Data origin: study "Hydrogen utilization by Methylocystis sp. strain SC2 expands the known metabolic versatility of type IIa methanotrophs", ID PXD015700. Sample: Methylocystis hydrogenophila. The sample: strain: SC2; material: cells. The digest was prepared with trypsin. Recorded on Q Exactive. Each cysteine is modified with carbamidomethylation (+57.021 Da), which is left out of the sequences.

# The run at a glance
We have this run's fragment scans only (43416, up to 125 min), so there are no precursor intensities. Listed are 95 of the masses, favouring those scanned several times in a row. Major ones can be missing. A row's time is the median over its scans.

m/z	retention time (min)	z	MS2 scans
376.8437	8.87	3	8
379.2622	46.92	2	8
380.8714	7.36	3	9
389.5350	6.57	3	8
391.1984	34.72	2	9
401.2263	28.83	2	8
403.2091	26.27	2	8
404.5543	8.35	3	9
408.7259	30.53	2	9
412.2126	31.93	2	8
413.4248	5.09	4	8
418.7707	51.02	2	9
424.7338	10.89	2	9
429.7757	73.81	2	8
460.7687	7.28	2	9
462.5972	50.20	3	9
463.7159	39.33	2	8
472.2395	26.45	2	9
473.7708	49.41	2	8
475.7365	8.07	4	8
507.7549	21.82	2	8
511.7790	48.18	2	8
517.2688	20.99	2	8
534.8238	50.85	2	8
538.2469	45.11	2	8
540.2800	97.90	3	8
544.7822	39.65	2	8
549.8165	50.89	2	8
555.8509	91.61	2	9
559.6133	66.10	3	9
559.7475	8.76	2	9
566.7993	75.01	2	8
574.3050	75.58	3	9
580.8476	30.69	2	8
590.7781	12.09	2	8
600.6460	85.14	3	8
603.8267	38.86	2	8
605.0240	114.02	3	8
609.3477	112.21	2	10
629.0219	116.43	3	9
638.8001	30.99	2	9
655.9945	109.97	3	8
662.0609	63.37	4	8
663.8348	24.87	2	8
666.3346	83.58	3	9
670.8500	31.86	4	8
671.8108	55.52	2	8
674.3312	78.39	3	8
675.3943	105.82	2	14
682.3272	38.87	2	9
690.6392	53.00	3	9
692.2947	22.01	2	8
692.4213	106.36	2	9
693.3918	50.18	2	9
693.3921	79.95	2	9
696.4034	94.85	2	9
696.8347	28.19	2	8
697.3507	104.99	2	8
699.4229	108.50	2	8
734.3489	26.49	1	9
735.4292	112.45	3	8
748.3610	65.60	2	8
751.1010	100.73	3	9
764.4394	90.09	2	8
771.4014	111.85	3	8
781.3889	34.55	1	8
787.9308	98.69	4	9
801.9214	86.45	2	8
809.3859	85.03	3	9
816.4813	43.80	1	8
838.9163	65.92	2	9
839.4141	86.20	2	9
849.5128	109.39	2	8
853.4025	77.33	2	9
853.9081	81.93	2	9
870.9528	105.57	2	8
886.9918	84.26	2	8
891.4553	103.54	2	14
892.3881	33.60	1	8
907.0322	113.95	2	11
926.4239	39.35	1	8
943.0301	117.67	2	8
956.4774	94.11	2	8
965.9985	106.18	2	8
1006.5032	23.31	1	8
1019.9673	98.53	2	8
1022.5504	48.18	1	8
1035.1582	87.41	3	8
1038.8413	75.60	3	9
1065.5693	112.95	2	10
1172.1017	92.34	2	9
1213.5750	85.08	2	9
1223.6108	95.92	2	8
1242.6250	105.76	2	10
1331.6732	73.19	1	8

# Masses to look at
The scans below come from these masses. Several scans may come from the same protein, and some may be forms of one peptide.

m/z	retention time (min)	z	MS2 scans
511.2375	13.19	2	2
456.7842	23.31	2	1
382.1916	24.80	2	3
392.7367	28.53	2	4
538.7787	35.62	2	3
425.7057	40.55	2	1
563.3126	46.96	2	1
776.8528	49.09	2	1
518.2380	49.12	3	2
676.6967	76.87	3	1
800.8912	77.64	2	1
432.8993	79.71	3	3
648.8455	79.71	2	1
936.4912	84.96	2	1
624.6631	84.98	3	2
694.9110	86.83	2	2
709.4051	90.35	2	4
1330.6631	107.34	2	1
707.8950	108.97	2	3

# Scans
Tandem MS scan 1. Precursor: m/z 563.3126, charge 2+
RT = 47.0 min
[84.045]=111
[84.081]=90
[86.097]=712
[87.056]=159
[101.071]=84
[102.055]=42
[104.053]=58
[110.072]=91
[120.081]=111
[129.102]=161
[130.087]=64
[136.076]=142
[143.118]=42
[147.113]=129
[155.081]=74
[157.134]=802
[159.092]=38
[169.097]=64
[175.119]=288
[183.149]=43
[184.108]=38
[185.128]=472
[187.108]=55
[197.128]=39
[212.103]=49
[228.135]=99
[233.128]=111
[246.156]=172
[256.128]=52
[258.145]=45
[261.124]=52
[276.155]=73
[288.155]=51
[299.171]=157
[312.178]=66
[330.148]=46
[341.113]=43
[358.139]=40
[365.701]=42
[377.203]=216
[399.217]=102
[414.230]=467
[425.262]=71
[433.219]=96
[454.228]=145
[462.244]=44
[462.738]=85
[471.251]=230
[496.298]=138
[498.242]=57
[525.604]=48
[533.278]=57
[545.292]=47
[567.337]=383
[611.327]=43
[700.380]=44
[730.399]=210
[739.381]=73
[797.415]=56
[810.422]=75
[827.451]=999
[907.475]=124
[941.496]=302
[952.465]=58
Top hit: AINPYAALHR [very high]
Protein: GTP-binding protein (F7D13_01950, A0ABX6EDC7, Methylocystis rosea)
Peaks accounted for: 86.097 is imm. L/I, 87.056 is imm. N, 110.072 is imm. H, 136.076 is imm. Y, 157.134 is a2+, 175.119 is y1+, 184.108 is internal NP-CO, 185.128 is b2+, 212.103 is internal NP, 228.135 is internal IN, 233.128 is internal PY-CO, 261.124 is internal PY, 299.171 is b3+, 312.178 is y2+, 365.701 is y6++, 414.230 is y7++, 425.262 is y3+, 462.738 is y8-NH3++, 471.251 is y8++, 496.298 is y4+, 567.337 is y5+, 730.399 is y6+, 797.415 is b8-NH3+, 810.422 is y7-NH3+, 827.451 is y7+, 941.496 is y8+

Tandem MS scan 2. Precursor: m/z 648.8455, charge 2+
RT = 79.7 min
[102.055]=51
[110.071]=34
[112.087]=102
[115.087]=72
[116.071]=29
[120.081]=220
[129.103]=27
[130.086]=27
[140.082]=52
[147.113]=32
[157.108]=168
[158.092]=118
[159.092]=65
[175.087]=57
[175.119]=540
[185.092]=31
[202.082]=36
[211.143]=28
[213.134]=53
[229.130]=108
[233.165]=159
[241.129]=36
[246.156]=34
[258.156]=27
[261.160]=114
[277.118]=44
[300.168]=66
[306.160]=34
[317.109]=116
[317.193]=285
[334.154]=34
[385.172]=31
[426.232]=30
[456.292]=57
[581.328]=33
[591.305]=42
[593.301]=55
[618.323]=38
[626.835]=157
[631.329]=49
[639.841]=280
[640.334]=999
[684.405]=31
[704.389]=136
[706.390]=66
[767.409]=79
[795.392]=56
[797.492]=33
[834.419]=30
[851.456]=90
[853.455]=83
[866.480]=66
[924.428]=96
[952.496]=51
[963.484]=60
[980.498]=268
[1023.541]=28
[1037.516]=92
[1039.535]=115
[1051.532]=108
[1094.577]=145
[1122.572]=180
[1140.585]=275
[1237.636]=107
Top hit: RTWFLFEAAR [very high]
Protein: DNA starvation/stationary phase protection protein (EHO51_14725, A0A3G8M9G5, Methylocystis rosea)
Peaks accounted for: 102.055 is imm. E, 112.087 is imm. R-NH3, 120.081 is imm. F, 157.108 is y1-H2O+, 158.092 is y1-NH3+, 159.092 is imm. W, 175.119 is y1+, 229.130 is y2-NH3+, 233.165 is internal FL-CO, 241.129 is b2-NH3+, 246.156 is y2+, 258.156 is b2+, 261.160 is internal FL, 277.118 is internal FE, 300.168 is y3-NH3+, 306.160 is internal WF-CO, 317.193 is y3+, 334.154 is internal WF, 426.232 is b6++, 591.305 is b4+, 593.301 is y5+, 639.841 is precursor-H2O++, 640.334 is precursor-NH3++, 704.389 is b5+, 706.390 is y6+, 851.456 is b6+, 853.455 is y7+, 980.498 is b7+, 1023.541 is a8+, 1039.535 is y8+, 1051.532 is b8+, 1094.577 is a9+, 1122.572 is b9+, 1140.585 is y9+

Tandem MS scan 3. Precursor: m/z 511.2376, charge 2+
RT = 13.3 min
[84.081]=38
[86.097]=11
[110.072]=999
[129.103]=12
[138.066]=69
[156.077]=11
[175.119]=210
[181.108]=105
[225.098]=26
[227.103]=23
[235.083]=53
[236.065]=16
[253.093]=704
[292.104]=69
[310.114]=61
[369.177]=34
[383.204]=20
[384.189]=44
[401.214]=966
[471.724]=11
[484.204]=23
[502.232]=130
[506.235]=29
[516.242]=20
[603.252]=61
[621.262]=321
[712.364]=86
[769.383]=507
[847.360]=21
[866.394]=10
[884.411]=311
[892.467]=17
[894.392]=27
Top hit: HDGPVDPER [very high]
Protein: GTP-binding protein (F7D13_01950, A0ABX6EDC7, Methylocystis rosea)
Peaks accounted for: 110.072 is imm. H, 175.119 is y1+, 225.098 is a2+, 227.103 is internal PE, 235.083 is b2-H2O+, 253.093 is b2+, 292.104 is b3-H2O+, 310.114 is b3+, 369.177 is internal DGPV, 383.204 is y3-H2O+, 384.189 is y3-NH3+, 401.214 is y3+, 502.232 is precursor-H2O++, 506.235 is b5+, 516.242 is y4+, 603.252 is b6-H2O+, 621.262 is b6+, 712.364 is y6+, 769.383 is y7+, 847.360 is b8+, 866.394 is y8-H2O+, 884.411 is y8+

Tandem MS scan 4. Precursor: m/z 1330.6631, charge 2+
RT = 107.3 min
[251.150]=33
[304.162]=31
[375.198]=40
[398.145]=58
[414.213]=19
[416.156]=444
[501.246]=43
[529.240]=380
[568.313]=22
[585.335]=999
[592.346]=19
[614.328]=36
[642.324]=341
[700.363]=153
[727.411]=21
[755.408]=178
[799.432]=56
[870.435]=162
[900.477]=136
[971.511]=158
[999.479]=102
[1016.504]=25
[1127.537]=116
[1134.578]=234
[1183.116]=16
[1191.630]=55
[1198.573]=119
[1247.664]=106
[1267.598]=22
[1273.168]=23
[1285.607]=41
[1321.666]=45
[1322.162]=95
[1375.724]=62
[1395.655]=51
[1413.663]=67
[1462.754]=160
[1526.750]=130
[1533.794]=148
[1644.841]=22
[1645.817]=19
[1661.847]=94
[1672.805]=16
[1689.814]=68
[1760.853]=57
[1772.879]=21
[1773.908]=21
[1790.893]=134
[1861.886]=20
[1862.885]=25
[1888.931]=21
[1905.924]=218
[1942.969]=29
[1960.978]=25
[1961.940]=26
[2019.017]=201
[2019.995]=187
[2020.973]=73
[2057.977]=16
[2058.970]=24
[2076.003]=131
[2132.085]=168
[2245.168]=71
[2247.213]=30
Top hit: unassigned

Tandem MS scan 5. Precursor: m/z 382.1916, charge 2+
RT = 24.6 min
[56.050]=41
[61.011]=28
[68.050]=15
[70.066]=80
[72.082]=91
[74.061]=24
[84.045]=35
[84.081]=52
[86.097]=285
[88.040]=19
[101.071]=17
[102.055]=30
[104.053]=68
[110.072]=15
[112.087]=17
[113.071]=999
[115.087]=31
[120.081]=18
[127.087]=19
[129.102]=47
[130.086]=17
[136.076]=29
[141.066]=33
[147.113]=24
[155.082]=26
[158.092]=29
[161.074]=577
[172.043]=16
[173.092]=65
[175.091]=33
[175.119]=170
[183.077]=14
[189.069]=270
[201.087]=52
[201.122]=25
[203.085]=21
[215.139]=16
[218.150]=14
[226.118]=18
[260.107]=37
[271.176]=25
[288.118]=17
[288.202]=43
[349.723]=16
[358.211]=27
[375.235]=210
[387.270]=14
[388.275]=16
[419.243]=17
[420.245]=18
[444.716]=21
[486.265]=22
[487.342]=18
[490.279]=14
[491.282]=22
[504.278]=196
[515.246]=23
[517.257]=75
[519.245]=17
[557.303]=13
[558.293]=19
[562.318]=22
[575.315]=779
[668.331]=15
Top hit: GMAESLR [very high]
Protein: DNA starvation/stationary phase protection protein (EHO51_14725, A0A3G8M9G5, Methylocystis rosea)
Peaks accounted for: 84.045 is imm. E-H2O, 86.097 is imm. L/I, 102.055 is imm. E, 104.053 is imm. M, 112.087 is imm. R-NH3, 158.092 is y1-NH3+, 161.074 is a2+, 173.092 is internal AE-CO, 175.091 is internal MA-CO, 175.119 is y1+, 183.077 is internal AE-H2O, 189.069 is b2+, 201.087 is internal AE, 201.122 is internal SL, 203.085 is internal MA, 260.107 is b3+, 271.176 is y2-NH3+, 288.118 is internal AES, 288.202 is y2+, 358.211 is y3-NH3+, 375.235 is y3+, 486.265 is y4-H2O+, 504.278 is y4+, 557.303 is y5-H2O+, 558.293 is y5-NH3+, 575.315 is y5+

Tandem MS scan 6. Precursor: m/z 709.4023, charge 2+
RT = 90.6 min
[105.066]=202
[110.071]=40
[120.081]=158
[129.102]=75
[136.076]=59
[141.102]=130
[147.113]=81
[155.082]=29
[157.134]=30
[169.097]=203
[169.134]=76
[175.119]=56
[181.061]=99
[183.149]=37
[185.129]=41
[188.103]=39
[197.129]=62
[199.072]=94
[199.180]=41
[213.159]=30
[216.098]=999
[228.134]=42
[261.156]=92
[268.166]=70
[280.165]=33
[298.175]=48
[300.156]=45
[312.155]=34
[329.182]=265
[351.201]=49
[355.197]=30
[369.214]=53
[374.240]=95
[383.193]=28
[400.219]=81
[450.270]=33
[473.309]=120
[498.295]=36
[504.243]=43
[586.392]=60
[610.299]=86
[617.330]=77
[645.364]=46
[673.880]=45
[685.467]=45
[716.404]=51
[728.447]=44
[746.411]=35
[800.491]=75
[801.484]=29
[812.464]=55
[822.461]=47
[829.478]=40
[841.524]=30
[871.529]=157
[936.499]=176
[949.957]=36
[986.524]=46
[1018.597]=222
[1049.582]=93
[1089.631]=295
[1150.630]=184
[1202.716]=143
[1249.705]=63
Top hit: SQIAFADVIVLNK [very high]
Protein: GTP-binding protein (F7D13_01950, A0ABX6EDC7, Methylocystis rosea)
Peaks accounted for: 120.081 is imm. F, 129.102 is y1-H2O+, 147.113 is y1+, 157.134 is internal IA-CO, 185.129 is internal IA, 188.103 is a2+, 199.072 is b2-NH3+, 213.159 is internal VI, 216.098 is b2+, 228.134 is internal LN, 261.156 is y2+, 312.155 is b3-NH3+, 329.182 is b3+, 374.240 is y3+, 383.193 is b4-NH3+, 400.219 is b4+, 473.309 is y4+, 586.392 is y5+, 685.467 is y6+, 800.491 is y7+, 871.529 is y8+, 1018.597 is y9+, 1089.631 is y10+, 1202.716 is y11+

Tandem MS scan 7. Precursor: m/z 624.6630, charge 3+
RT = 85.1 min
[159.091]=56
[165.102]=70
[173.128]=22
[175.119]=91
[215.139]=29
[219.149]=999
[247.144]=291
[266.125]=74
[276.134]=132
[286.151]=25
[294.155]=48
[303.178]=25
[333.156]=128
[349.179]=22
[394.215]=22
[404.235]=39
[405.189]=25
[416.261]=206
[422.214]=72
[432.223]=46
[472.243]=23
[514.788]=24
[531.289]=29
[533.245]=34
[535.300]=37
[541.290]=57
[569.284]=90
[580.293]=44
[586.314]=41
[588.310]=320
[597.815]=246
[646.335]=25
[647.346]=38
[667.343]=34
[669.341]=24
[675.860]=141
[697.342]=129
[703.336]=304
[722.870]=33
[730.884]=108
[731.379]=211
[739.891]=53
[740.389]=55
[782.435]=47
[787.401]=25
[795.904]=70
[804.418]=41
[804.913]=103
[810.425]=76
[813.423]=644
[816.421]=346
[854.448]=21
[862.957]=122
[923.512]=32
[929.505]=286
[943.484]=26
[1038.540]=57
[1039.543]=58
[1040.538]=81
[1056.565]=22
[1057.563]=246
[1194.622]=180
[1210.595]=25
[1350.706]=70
Top hit: FVFQGVHQILDGDLQR [very high]
Protein: GTP-binding protein (F7D13_01950, A0ABX6EDC7, Methylocystis rosea)
Peaks accounted for: 175.119 is y1+, 219.149 is a2+, 247.144 is b2+, 266.125 is internal HQ, 276.134 is internal FQ, 286.151 is y2-NH3+, 294.155 is internal GVH, 303.178 is y2+, 333.156 is internal FQG, 394.215 is b3+, 416.261 is y3+, 422.214 is internal QGVH, 432.223 is internal VFQG, 472.243 is b8++, 531.289 is y4+, 588.310 is y5+, 597.815 is y10++, 647.346 is y11++, 667.343 is y12-NH3++, 675.860 is y12++, 703.336 is y6+, 730.884 is y13-H2O++, 731.379 is y13-NH3++, 739.891 is y13++, 740.389 is y13++ iso1, 804.418 is y14-H2O++, 804.913 is y14-NH3++, 813.423 is y14++, 816.421 is y7+, 854.448 is y15-NH3++, 862.957 is y15++, 929.505 is y8+, 943.484 is b8+, 1039.543 is b9-NH3+, 1040.538 is y9-NH3+, 1056.565 is b9+, 1057.563 is y9+, 1194.622 is y10+, 1350.706 is y12+

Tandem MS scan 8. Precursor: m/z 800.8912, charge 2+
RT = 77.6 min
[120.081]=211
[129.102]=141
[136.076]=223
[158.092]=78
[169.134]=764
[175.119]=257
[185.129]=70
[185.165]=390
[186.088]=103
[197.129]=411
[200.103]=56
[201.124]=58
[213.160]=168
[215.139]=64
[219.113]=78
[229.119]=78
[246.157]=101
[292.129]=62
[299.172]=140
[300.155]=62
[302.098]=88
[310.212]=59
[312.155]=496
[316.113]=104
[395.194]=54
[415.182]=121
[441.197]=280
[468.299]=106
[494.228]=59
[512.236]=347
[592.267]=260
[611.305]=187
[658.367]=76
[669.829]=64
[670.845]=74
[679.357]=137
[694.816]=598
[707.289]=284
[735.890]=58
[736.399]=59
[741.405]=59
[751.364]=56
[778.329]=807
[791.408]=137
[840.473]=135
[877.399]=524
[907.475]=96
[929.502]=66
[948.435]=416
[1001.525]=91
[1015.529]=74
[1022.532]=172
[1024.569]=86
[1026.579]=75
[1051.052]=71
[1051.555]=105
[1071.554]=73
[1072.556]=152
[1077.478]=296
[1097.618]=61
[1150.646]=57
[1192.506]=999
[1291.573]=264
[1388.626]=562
Top hit: VLPVDEAVADCWAR [very high]
Protein: Ribonuclease VapC (vapC, A0ABX6EK60, Methylocystis rosea)
Peaks accounted for: 158.092 is y1-NH3+, 169.134 is internal PV-CO, 175.119 is y1+, 185.165 is a2+, 197.129 is internal PV, 213.160 is b2+, 246.157 is y2+, 300.155 is internal EAV, 310.212 is b3+, 312.155 is internal PVD, 316.113 is internal DEA, 415.182 is internal VDEA, 441.197 is internal PVDE, 512.236 is internal PVDEA, 592.267 is y4+, 611.305 is internal PVDEAV, 694.816 is y12++, 707.289 is y5+, 751.364 is y13++, 778.329 is y6+, 877.399 is y7+, 948.435 is y8+, 1077.478 is y9+, 1192.506 is y10+, 1291.573 is y11+, 1388.626 is y12+

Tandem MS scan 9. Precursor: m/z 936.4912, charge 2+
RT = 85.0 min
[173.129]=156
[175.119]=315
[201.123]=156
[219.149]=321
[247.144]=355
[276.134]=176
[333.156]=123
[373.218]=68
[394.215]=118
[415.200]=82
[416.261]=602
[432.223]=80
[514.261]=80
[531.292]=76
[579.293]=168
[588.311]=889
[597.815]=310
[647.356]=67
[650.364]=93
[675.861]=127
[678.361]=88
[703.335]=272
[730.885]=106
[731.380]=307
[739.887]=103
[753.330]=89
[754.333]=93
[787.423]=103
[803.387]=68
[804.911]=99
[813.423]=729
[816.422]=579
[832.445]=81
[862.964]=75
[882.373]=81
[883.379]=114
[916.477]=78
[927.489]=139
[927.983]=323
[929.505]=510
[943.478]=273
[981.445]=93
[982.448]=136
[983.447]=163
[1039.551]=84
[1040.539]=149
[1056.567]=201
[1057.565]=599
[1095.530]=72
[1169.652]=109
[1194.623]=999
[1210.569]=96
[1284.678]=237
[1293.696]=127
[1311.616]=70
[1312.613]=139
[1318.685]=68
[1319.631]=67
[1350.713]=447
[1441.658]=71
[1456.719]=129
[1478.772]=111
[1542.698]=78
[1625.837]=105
The same neutral mass as scan 7, in a different charge state and at about the same time. Recurring here: that scan's y9+, y10+, y10++, y12+, y12++, y13++, y14++ and y15++.
Top hit: FVFQGVHQILDGDLQR [very high]
Protein: GTP-binding protein (F7D13_01950, A0ABX6EDC7, Methylocystis rosea)
Peaks accounted for: 175.119 is y1+, 219.149 is a2+, 247.144 is b2+, 276.134 is internal FQ, 333.156 is internal FQG, 394.215 is b3+, 416.261 is y3+, 432.223 is internal VFQG, 514.261 is y4-NH3+, 531.292 is y4+, 579.293 is b5+, 588.311 is y5+, 597.815 is y10++, 650.364 is a6+, 675.861 is y12++, 678.361 is b6+, 703.335 is y6+, 730.885 is y13-H2O++, 731.380 is y13-NH3++, 739.887 is y13++, 804.911 is y14-NH3++, 813.423 is y14++, 816.422 is y7+, 862.964 is y15++, 927.489 is precursor-H2O++, 927.983 is precursor-NH3++, 929.505 is y8+, 943.478 is b8+, 1040.539 is y9-NH3+, 1056.567 is b9+, 1057.565 is y9+, 1169.652 is b10+, 1194.623 is y10+, 1284.678 is b11+, 1293.696 is y11+, 1350.713 is y12+, 1456.719 is b13+, 1478.772 is y13+, 1625.837 is y14+

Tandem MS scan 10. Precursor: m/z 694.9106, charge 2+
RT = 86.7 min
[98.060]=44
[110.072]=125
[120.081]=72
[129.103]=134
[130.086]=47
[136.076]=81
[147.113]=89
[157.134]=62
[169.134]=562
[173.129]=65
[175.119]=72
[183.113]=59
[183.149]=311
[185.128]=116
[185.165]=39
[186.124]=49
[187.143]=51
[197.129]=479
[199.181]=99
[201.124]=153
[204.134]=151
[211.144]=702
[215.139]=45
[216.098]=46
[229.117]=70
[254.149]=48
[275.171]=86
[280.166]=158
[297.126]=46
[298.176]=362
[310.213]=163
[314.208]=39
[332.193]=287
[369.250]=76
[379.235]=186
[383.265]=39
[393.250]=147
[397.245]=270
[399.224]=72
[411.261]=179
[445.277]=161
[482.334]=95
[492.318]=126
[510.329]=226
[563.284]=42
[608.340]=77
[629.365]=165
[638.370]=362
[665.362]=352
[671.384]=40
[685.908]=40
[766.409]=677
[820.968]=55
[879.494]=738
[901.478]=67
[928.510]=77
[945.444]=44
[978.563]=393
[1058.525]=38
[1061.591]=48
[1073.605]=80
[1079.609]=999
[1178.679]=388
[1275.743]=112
Top hit: IPVTVITGYLGAGK [very high]
Protein: GTP-binding protein (F7D13_01950, A0ABX6EDC7, Methylocystis rosea)
Peaks accounted for: 129.103 is y1-H2O+, 130.086 is y1-NH3+, 136.076 is imm. Y, 147.113 is y1+, 169.134 is internal PV-CO, 173.129 is internal VT-CO, 183.113 is internal VT-H2O, 183.149 is a2+, 186.124 is y2-H2O+, 187.143 is internal IT-CO, 197.129 is internal PV, 201.124 is internal VT, 204.134 is y2+, 211.144 is b2+, 215.139 is internal IT, 275.171 is y3+, 280.166 is internal PVT-H2O, 298.176 is internal PVT, 310.213 is b3+, 314.208 is internal TVI, 332.193 is y4+, 383.265 is a4+, 393.250 is b4-H2O+, 397.245 is internal PVTV, 411.261 is b4+, 445.277 is y5+, 482.334 is a5+, 492.318 is b5-H2O+, 510.329 is b5+, 608.340 is y6+, 629.365 is y13-H2O++, 638.370 is y13++, 665.362 is y7+, 685.908 is precursor-H2O++, 766.409 is y8+, 879.494 is y9+, 978.563 is y10+, 1061.591 is y11-H2O+, 1079.609 is y11+, 1178.679 is y12+

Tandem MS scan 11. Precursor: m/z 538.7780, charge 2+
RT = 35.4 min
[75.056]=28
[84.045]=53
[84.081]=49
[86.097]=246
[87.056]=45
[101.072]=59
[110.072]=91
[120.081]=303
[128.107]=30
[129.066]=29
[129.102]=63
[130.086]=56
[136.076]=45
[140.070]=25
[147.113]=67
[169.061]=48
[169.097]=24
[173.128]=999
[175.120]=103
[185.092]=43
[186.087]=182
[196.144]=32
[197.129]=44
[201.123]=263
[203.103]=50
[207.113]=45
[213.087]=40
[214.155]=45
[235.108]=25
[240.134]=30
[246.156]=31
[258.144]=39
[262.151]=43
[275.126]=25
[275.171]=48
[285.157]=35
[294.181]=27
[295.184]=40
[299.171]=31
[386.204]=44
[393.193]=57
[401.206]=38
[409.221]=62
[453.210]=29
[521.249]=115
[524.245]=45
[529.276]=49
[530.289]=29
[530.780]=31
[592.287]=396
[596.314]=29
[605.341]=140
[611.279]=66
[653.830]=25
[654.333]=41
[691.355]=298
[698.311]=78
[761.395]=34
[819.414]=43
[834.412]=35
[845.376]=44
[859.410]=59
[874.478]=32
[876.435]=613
Top hit: SIGQVAQMSR [very high]
Protein: DNA starvation/stationary phase protection protein (EHO51_14725, A0A3G8M9G5, Methylocystis rosea)
Peaks accounted for: 84.045 is imm. Q-NH3, 86.097 is imm. L/I, 101.072 is imm. Q, 173.128 is a2+, 175.120 is y1+, 186.087 is internal GQ, 201.123 is b2+, 240.134 is b3-H2O+, 258.144 is b3+, 262.151 is y2+, 285.157 is internal GQV, 299.171 is internal IGQ, 386.204 is b4+, 393.193 is y3+, 401.206 is y7-H2O++, 521.249 is y4+, 592.287 is y5+, 691.355 is y6+, 819.414 is y7+, 859.410 is y8-NH3+, 876.435 is y8+

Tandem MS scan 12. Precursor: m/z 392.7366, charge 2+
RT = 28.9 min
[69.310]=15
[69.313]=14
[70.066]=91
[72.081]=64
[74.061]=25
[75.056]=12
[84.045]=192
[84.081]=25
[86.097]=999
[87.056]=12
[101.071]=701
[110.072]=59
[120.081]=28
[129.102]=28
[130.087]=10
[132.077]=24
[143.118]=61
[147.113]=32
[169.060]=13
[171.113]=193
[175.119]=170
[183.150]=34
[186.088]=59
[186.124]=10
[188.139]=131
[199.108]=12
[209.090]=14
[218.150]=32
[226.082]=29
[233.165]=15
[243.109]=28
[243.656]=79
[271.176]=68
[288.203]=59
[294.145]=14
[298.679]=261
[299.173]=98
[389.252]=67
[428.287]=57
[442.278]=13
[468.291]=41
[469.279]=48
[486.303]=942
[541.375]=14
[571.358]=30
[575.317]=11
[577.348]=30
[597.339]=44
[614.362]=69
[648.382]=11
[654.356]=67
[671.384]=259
Top hit: LGQPTLR [very high]
Protein: DNA starvation/stationary phase protection protein (EHO51_14725, A0A3G8M9G5, Methylocystis rosea)
Peaks accounted for: 70.066 is imm. P, 74.061 is imm. T, 84.045 is imm. Q-NH3, 86.097 is imm. L/I, 101.071 is imm. Q, 143.118 is a2+, 171.113 is b2+, 175.119 is y1+, 186.088 is internal GQ, 199.108 is internal PT, 243.656 is y4++, 271.176 is a3+, 288.203 is y2+, 298.679 is y5-H2O++, 299.173 is b3+, 389.252 is y3+, 468.291 is y4-H2O+, 469.279 is y4-NH3+, 486.303 is y4+, 597.339 is y5-NH3+, 614.362 is y5+, 654.356 is y6-NH3+, 671.384 is y6+

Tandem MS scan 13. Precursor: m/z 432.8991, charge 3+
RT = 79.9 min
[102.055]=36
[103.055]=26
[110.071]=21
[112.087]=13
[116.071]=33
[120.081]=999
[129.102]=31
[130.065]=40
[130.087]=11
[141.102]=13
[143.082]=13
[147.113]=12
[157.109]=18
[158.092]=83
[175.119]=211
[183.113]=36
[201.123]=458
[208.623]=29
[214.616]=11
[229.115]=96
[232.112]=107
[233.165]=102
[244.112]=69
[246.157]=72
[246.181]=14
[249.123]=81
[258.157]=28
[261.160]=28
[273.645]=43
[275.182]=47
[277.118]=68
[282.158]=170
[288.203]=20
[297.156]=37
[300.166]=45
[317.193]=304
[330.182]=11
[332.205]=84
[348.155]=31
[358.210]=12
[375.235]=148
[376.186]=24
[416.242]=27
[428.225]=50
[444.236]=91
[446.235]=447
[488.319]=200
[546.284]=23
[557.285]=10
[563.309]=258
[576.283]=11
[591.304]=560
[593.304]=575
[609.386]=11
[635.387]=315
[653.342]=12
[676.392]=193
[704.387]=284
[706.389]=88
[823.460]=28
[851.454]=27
Same neutral mass as scan 2, in a different charge state and at about the same time. Shared peaks include that scan's b4+, b5+, b6+, y1+, y2+, y3+, y5+ and y6+.
Top hit: RTWFLFEAAR [very high]
Protein: DNA starvation/stationary phase protection protein (EHO51_14725, A0A3G8M9G5, Methylocystis rosea)
Peaks accounted for: 102.055 is imm. E, 112.087 is imm. R-NH3, 120.081 is imm. F, 143.082 is internal AA, 157.109 is y1-H2O+, 158.092 is y1-NH3+, 175.119 is y1+, 214.616 is y4-H2O++, 233.165 is internal FL-CO, 246.157 is y2+, 249.123 is internal FE-CO, 258.157 is b2+, 261.160 is internal FL, 277.118 is internal FE, 297.156 is y5++, 300.166 is y3-NH3+, 317.193 is y3+, 348.155 is internal FEA, 416.242 is a3+, 428.225 is y4-H2O+, 444.236 is b3+, 446.235 is y4+, 563.309 is a4+, 576.283 is y5-NH3+, 591.304 is b4+, 593.304 is y5+, 676.392 is a5+, 704.387 is b5+, 706.389 is y6+, 823.460 is a6+, 851.454 is b6+

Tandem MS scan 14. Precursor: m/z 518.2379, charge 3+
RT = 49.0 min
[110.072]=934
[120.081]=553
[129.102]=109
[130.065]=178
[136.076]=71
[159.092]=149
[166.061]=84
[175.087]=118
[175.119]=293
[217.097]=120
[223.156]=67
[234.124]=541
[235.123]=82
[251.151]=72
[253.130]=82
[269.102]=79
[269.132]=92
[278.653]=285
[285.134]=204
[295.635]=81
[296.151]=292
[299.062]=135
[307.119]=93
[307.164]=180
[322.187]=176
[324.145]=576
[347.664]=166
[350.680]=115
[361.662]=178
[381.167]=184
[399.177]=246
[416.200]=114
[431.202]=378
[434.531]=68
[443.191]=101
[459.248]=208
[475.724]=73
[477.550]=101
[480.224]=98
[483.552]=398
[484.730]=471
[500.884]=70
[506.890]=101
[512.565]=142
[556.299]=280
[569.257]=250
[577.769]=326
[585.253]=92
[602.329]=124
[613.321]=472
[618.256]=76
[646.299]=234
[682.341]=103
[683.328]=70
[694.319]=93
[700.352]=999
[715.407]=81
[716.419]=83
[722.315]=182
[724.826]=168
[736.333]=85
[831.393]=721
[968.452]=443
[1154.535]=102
Top hit: NFHWHMSGPHFR [very high]
Protein: DNA starvation/stationary phase protection protein (EHO51_14725, A0A3G8M9G5, Methylocystis rosea)
Peaks accounted for: 110.072 is imm. H, 120.081 is imm. F, 159.092 is imm. W, 175.119 is y1+, 234.124 is a2+, 278.653 is y4++, 285.134 is internal FH, 296.151 is internal HW-CO, 307.164 is y5++, 322.187 is y2+, 324.145 is internal HW, 350.680 is y6++, 361.662 is b5++, 381.167 is b3-H2O+, 399.177 is b3+, 416.200 is y7++, 431.202 is y10+++, 459.248 is y3+, 475.724 is y8-H2O++, 480.224 is y11+++, 484.730 is y8++, 512.565 is precursor-NH3+++, 556.299 is y4+, 569.257 is y9-NH3++, 577.769 is y9++, 585.253 is b4+, 613.321 is y5+, 646.299 is y10++, 682.341 is y6-H2O+, 683.328 is y6-NH3+, 694.319 is a5+, 700.352 is y6+, 722.315 is b5+, 831.393 is y7+, 968.452 is y8+, 1154.535 is y9+

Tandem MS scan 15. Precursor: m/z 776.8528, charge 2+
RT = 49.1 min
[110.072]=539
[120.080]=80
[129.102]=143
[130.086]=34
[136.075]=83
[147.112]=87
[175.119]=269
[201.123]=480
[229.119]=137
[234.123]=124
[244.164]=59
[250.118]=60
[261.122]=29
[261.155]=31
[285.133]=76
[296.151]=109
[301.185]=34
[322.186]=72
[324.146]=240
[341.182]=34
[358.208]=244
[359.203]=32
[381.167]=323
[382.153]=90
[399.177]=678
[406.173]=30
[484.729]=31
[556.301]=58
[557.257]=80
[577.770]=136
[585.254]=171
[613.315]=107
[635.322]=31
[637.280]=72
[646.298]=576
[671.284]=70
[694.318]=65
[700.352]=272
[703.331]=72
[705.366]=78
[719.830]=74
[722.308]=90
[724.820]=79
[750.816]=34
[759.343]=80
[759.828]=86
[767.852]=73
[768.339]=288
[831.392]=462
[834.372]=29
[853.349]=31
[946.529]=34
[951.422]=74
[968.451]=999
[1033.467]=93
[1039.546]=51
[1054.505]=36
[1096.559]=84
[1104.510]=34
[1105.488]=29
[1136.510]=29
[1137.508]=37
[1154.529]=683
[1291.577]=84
Same neutral mass as scan 14, in a different charge state and at about the same time. Recurring here: that scan's y5+, y6+, y7+, y8+, y8++, y9+, y9++ and y10++.
Top hit: NFHWHMSGPHFR [very high]
Protein: DNA starvation/stationary phase protection protein (EHO51_14725, A0A3G8M9G5, Methylocystis rosea)
Peaks accounted for: 110.072 is imm. H, 120.080 is imm. F, 175.119 is y1+, 234.123 is a2+, 285.133 is internal FH, 296.151 is internal HW-CO, 322.186 is y2+, 324.146 is internal HW, 381.167 is b3-H2O+, 382.153 is b3-NH3+, 399.177 is b3+, 484.729 is y8++, 556.301 is y4+, 557.257 is a4+, 577.770 is y9++, 585.254 is b4+, 613.315 is y5+, 646.298 is y10++, 694.318 is a5+, 700.352 is y6+, 719.830 is y11++, 722.308 is b5+, 767.852 is precursor-H2O++, 768.339 is precursor-NH3++, 831.392 is y7+, 853.349 is b6+, 951.422 is y8-NH3+, 968.451 is y8+, 1136.510 is y9-H2O+, 1137.508 is y9-NH3+, 1154.529 is y9+, 1291.577 is y10+

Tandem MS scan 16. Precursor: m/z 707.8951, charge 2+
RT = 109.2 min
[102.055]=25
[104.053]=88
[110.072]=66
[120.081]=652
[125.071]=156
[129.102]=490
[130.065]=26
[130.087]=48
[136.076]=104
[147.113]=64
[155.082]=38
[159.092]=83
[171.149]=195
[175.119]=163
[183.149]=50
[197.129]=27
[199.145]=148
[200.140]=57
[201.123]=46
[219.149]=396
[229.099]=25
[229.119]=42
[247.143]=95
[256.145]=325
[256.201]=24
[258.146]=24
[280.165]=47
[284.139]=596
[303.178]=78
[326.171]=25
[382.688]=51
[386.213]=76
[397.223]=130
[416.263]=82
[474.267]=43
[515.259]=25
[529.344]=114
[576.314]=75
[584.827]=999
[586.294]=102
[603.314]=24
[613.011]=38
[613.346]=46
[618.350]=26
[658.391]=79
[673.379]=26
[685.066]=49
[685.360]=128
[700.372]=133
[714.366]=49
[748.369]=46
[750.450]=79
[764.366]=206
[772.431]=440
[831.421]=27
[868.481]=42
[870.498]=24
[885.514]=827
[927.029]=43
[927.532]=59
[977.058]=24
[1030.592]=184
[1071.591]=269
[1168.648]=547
Top hit: no confident match

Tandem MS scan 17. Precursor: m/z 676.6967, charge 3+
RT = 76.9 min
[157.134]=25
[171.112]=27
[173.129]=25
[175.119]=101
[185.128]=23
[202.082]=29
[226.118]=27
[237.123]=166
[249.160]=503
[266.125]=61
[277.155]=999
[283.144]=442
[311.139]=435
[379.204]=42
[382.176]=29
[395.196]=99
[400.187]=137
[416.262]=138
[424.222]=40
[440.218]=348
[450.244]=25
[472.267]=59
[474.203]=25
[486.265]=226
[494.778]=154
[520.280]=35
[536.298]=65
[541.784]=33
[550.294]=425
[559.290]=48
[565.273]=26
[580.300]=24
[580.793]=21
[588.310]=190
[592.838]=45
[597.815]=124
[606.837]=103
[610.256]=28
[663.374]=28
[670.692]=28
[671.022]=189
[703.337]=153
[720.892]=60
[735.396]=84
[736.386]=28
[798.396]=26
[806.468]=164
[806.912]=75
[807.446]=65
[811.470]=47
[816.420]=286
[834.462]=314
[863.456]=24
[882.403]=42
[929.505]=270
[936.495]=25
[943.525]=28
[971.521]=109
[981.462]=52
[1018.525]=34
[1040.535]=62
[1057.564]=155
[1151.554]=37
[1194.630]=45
Relative to scan 9, this peptide measures about 156.10 Da heavier. Shared peaks include that scan's y3+, y5+, y6+, y7+, y8+, y9+, y10+ and y10++. Shifted by that mass: that scan's b5+ to 735.396 (b6+ here), b6+ to 834.462 (b7+ here).
Top hit: RFVFQGVHQILDGDLQR [very high]
Protein: GTP-binding protein (F7D13_01950, A0ABX6EDC7, Methylocystis rosea)
Peaks accounted for: 175.119 is y1+, 266.125 is internal HQ, 416.262 is y3+, 486.265 is b8++, 520.280 is y9-H2O++, 541.784 is b9-NH3++, 550.294 is b9++, 588.310 is y5+, 597.815 is y10++, 606.837 is b10++, 663.374 is b11++, 670.692 is precursor-H2O+++, 671.022 is precursor-NH3+++, 703.337 is y6+, 720.892 is b12++, 735.396 is b6+, 806.468 is a7+, 806.912 is b14++, 816.420 is y7+, 834.462 is b7+, 863.456 is b15++, 929.505 is y8+, 936.495 is y16++, 943.525 is a8+, 971.521 is b8+, 1040.535 is y9-NH3+, 1057.564 is y9+, 1194.630 is y10+

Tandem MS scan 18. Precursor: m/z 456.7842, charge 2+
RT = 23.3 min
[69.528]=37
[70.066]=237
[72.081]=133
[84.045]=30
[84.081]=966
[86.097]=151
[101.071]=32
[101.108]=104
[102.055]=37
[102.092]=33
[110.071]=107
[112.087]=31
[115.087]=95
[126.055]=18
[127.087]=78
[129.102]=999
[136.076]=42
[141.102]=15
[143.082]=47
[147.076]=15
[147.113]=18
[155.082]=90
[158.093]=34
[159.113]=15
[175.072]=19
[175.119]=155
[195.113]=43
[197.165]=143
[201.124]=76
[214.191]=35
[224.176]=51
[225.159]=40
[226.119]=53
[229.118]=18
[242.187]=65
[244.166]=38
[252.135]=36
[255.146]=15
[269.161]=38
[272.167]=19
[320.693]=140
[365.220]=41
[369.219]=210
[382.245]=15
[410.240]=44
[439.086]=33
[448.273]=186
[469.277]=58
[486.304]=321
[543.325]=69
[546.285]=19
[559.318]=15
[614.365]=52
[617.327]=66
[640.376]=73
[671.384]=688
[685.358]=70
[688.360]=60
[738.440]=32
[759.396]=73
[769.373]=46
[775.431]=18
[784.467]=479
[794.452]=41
Against scan 12, this peptide measures about 128.10 Da heavier. The peaks in common include scan 12's y1+, y4+, y5+ and y6+.
Top hit: KLGQPTLR [very high]
Protein: DNA starvation/stationary phase protection protein (EHO51_14725, A0A3G8M9G5, Methylocystis rosea)
Peaks accounted for: 70.066 is imm. P, 84.045 is imm. Q-NH3, 84.081 is imm. K-NH3, 86.097 is imm. L/I, 101.071 is imm. Q, 101.108 is a1+, 112.087 is imm. R-NH3, 158.093 is y1-NH3+, 175.119 is y1+, 214.191 is a2+, 224.176 is b2-H2O+, 225.159 is b2-NH3+, 242.187 is b2+, 410.240 is b4-NH3+, 448.273 is precursor-NH3++, 469.277 is y4-NH3+, 486.304 is y4+, 614.365 is y5+, 671.384 is y6+, 784.467 is y7+

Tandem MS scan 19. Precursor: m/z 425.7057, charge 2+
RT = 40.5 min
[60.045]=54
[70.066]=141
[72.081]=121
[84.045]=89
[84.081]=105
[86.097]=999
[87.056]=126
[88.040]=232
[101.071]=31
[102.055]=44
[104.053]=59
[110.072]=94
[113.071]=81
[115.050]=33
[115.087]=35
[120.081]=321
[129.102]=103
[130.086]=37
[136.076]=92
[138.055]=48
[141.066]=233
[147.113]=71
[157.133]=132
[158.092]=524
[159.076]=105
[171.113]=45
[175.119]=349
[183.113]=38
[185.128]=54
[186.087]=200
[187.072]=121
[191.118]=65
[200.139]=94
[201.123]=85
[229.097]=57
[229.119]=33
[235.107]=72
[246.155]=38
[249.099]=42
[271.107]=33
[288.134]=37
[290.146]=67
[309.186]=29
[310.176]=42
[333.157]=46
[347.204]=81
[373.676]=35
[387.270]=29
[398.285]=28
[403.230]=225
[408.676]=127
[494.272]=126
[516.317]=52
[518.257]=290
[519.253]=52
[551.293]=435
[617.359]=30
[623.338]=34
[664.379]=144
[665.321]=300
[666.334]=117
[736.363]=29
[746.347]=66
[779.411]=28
Top hit: NAFDLDR [very high]
Protein: GTP-binding protein (F7D13_01950, A0ABX6EDC7, Methylocystis rosea)
Peaks accounted for: 86.097 is imm. L/I, 87.056 is a1+, 88.040 is imm. D, 120.081 is imm. F, 158.092 is a2+, 175.119 is y1+, 186.087 is b2+, 201.123 is internal DL-CO, 229.119 is internal DL, 290.146 is y2+, 333.157 is b3+, 403.230 is y3+, 518.257 is y4+, 665.321 is y5+, 736.363 is y6+

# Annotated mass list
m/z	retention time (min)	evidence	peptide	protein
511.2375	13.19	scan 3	HDGPVDPER	GTP-binding protein (A0ABX6EDC7)
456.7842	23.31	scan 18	KLGQPTLR	DNA starvation/stationary phase protection protein (A0A3G8M9G5)
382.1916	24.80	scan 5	GMAESLR	DNA starvation/stationary phase protection protein (A0A3G8M9G5)
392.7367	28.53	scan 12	LGQPTLR	DNA starvation/stationary phase protection protein (A0A3G8M9G5)
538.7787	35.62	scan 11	SIGQVAQMSR	DNA starvation/stationary phase protection protein (A0A3G8M9G5)
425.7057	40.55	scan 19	NAFDLDR	GTP-binding protein (A0ABX6EDC7)
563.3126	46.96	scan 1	AINPYAALHR	GTP-binding protein (A0ABX6EDC7)
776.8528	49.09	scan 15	NFHWHMSGPHFR	DNA starvation/stationary phase protection protein (A0A3G8M9G5)
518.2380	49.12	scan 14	NFHWHMSGPHFR	DNA starvation/stationary phase protection protein (A0A3G8M9G5)
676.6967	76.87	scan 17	RFVFQGVHQILDGDLQR	GTP-binding protein (A0ABX6EDC7)
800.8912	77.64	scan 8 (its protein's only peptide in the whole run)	VLPVDEAVADCWAR	vapC (rests on one peptide)
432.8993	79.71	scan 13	RTWFLFEAAR	DNA starvation/stationary phase protection protein (A0A3G8M9G5)
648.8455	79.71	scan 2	RTWFLFEAAR	DNA starvation/stationary phase protection protein (A0A3G8M9G5)
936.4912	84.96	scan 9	FVFQGVHQILDGDLQR	GTP-binding protein (A0ABX6EDC7)
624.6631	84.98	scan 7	FVFQGVHQILDGDLQR	GTP-binding protein (A0ABX6EDC7)
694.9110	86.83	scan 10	IPVTVITGYLGAGK	GTP-binding protein (A0ABX6EDC7)
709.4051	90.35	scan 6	SQIAFADVIVLNK	GTP-binding protein (A0ABX6EDC7)
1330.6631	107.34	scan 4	no label	-
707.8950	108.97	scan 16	no label	-

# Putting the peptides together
- Scans 1, 3, 6, 7, 9, 10, 17 and 19: 7 peptides of GTP-binding protein (F7D13_01950, A0ABX6EDC7, Methylocystis rosea). These scans cover residues 5-18, 144-156, 174-183, 198-204, 283-291 and 322-338 of its 382 residues.
- Scans 2, 5, 11, 12, 13, 14, 15 and 18: 6 peptides of DNA starvation/stationary phase protection protein (EHO51_14725, A0A3G8M9G5, Methylocystis rosea). These scans cover residues 51-62, 88-105, 129-135 and 163-172 of its 179 residues.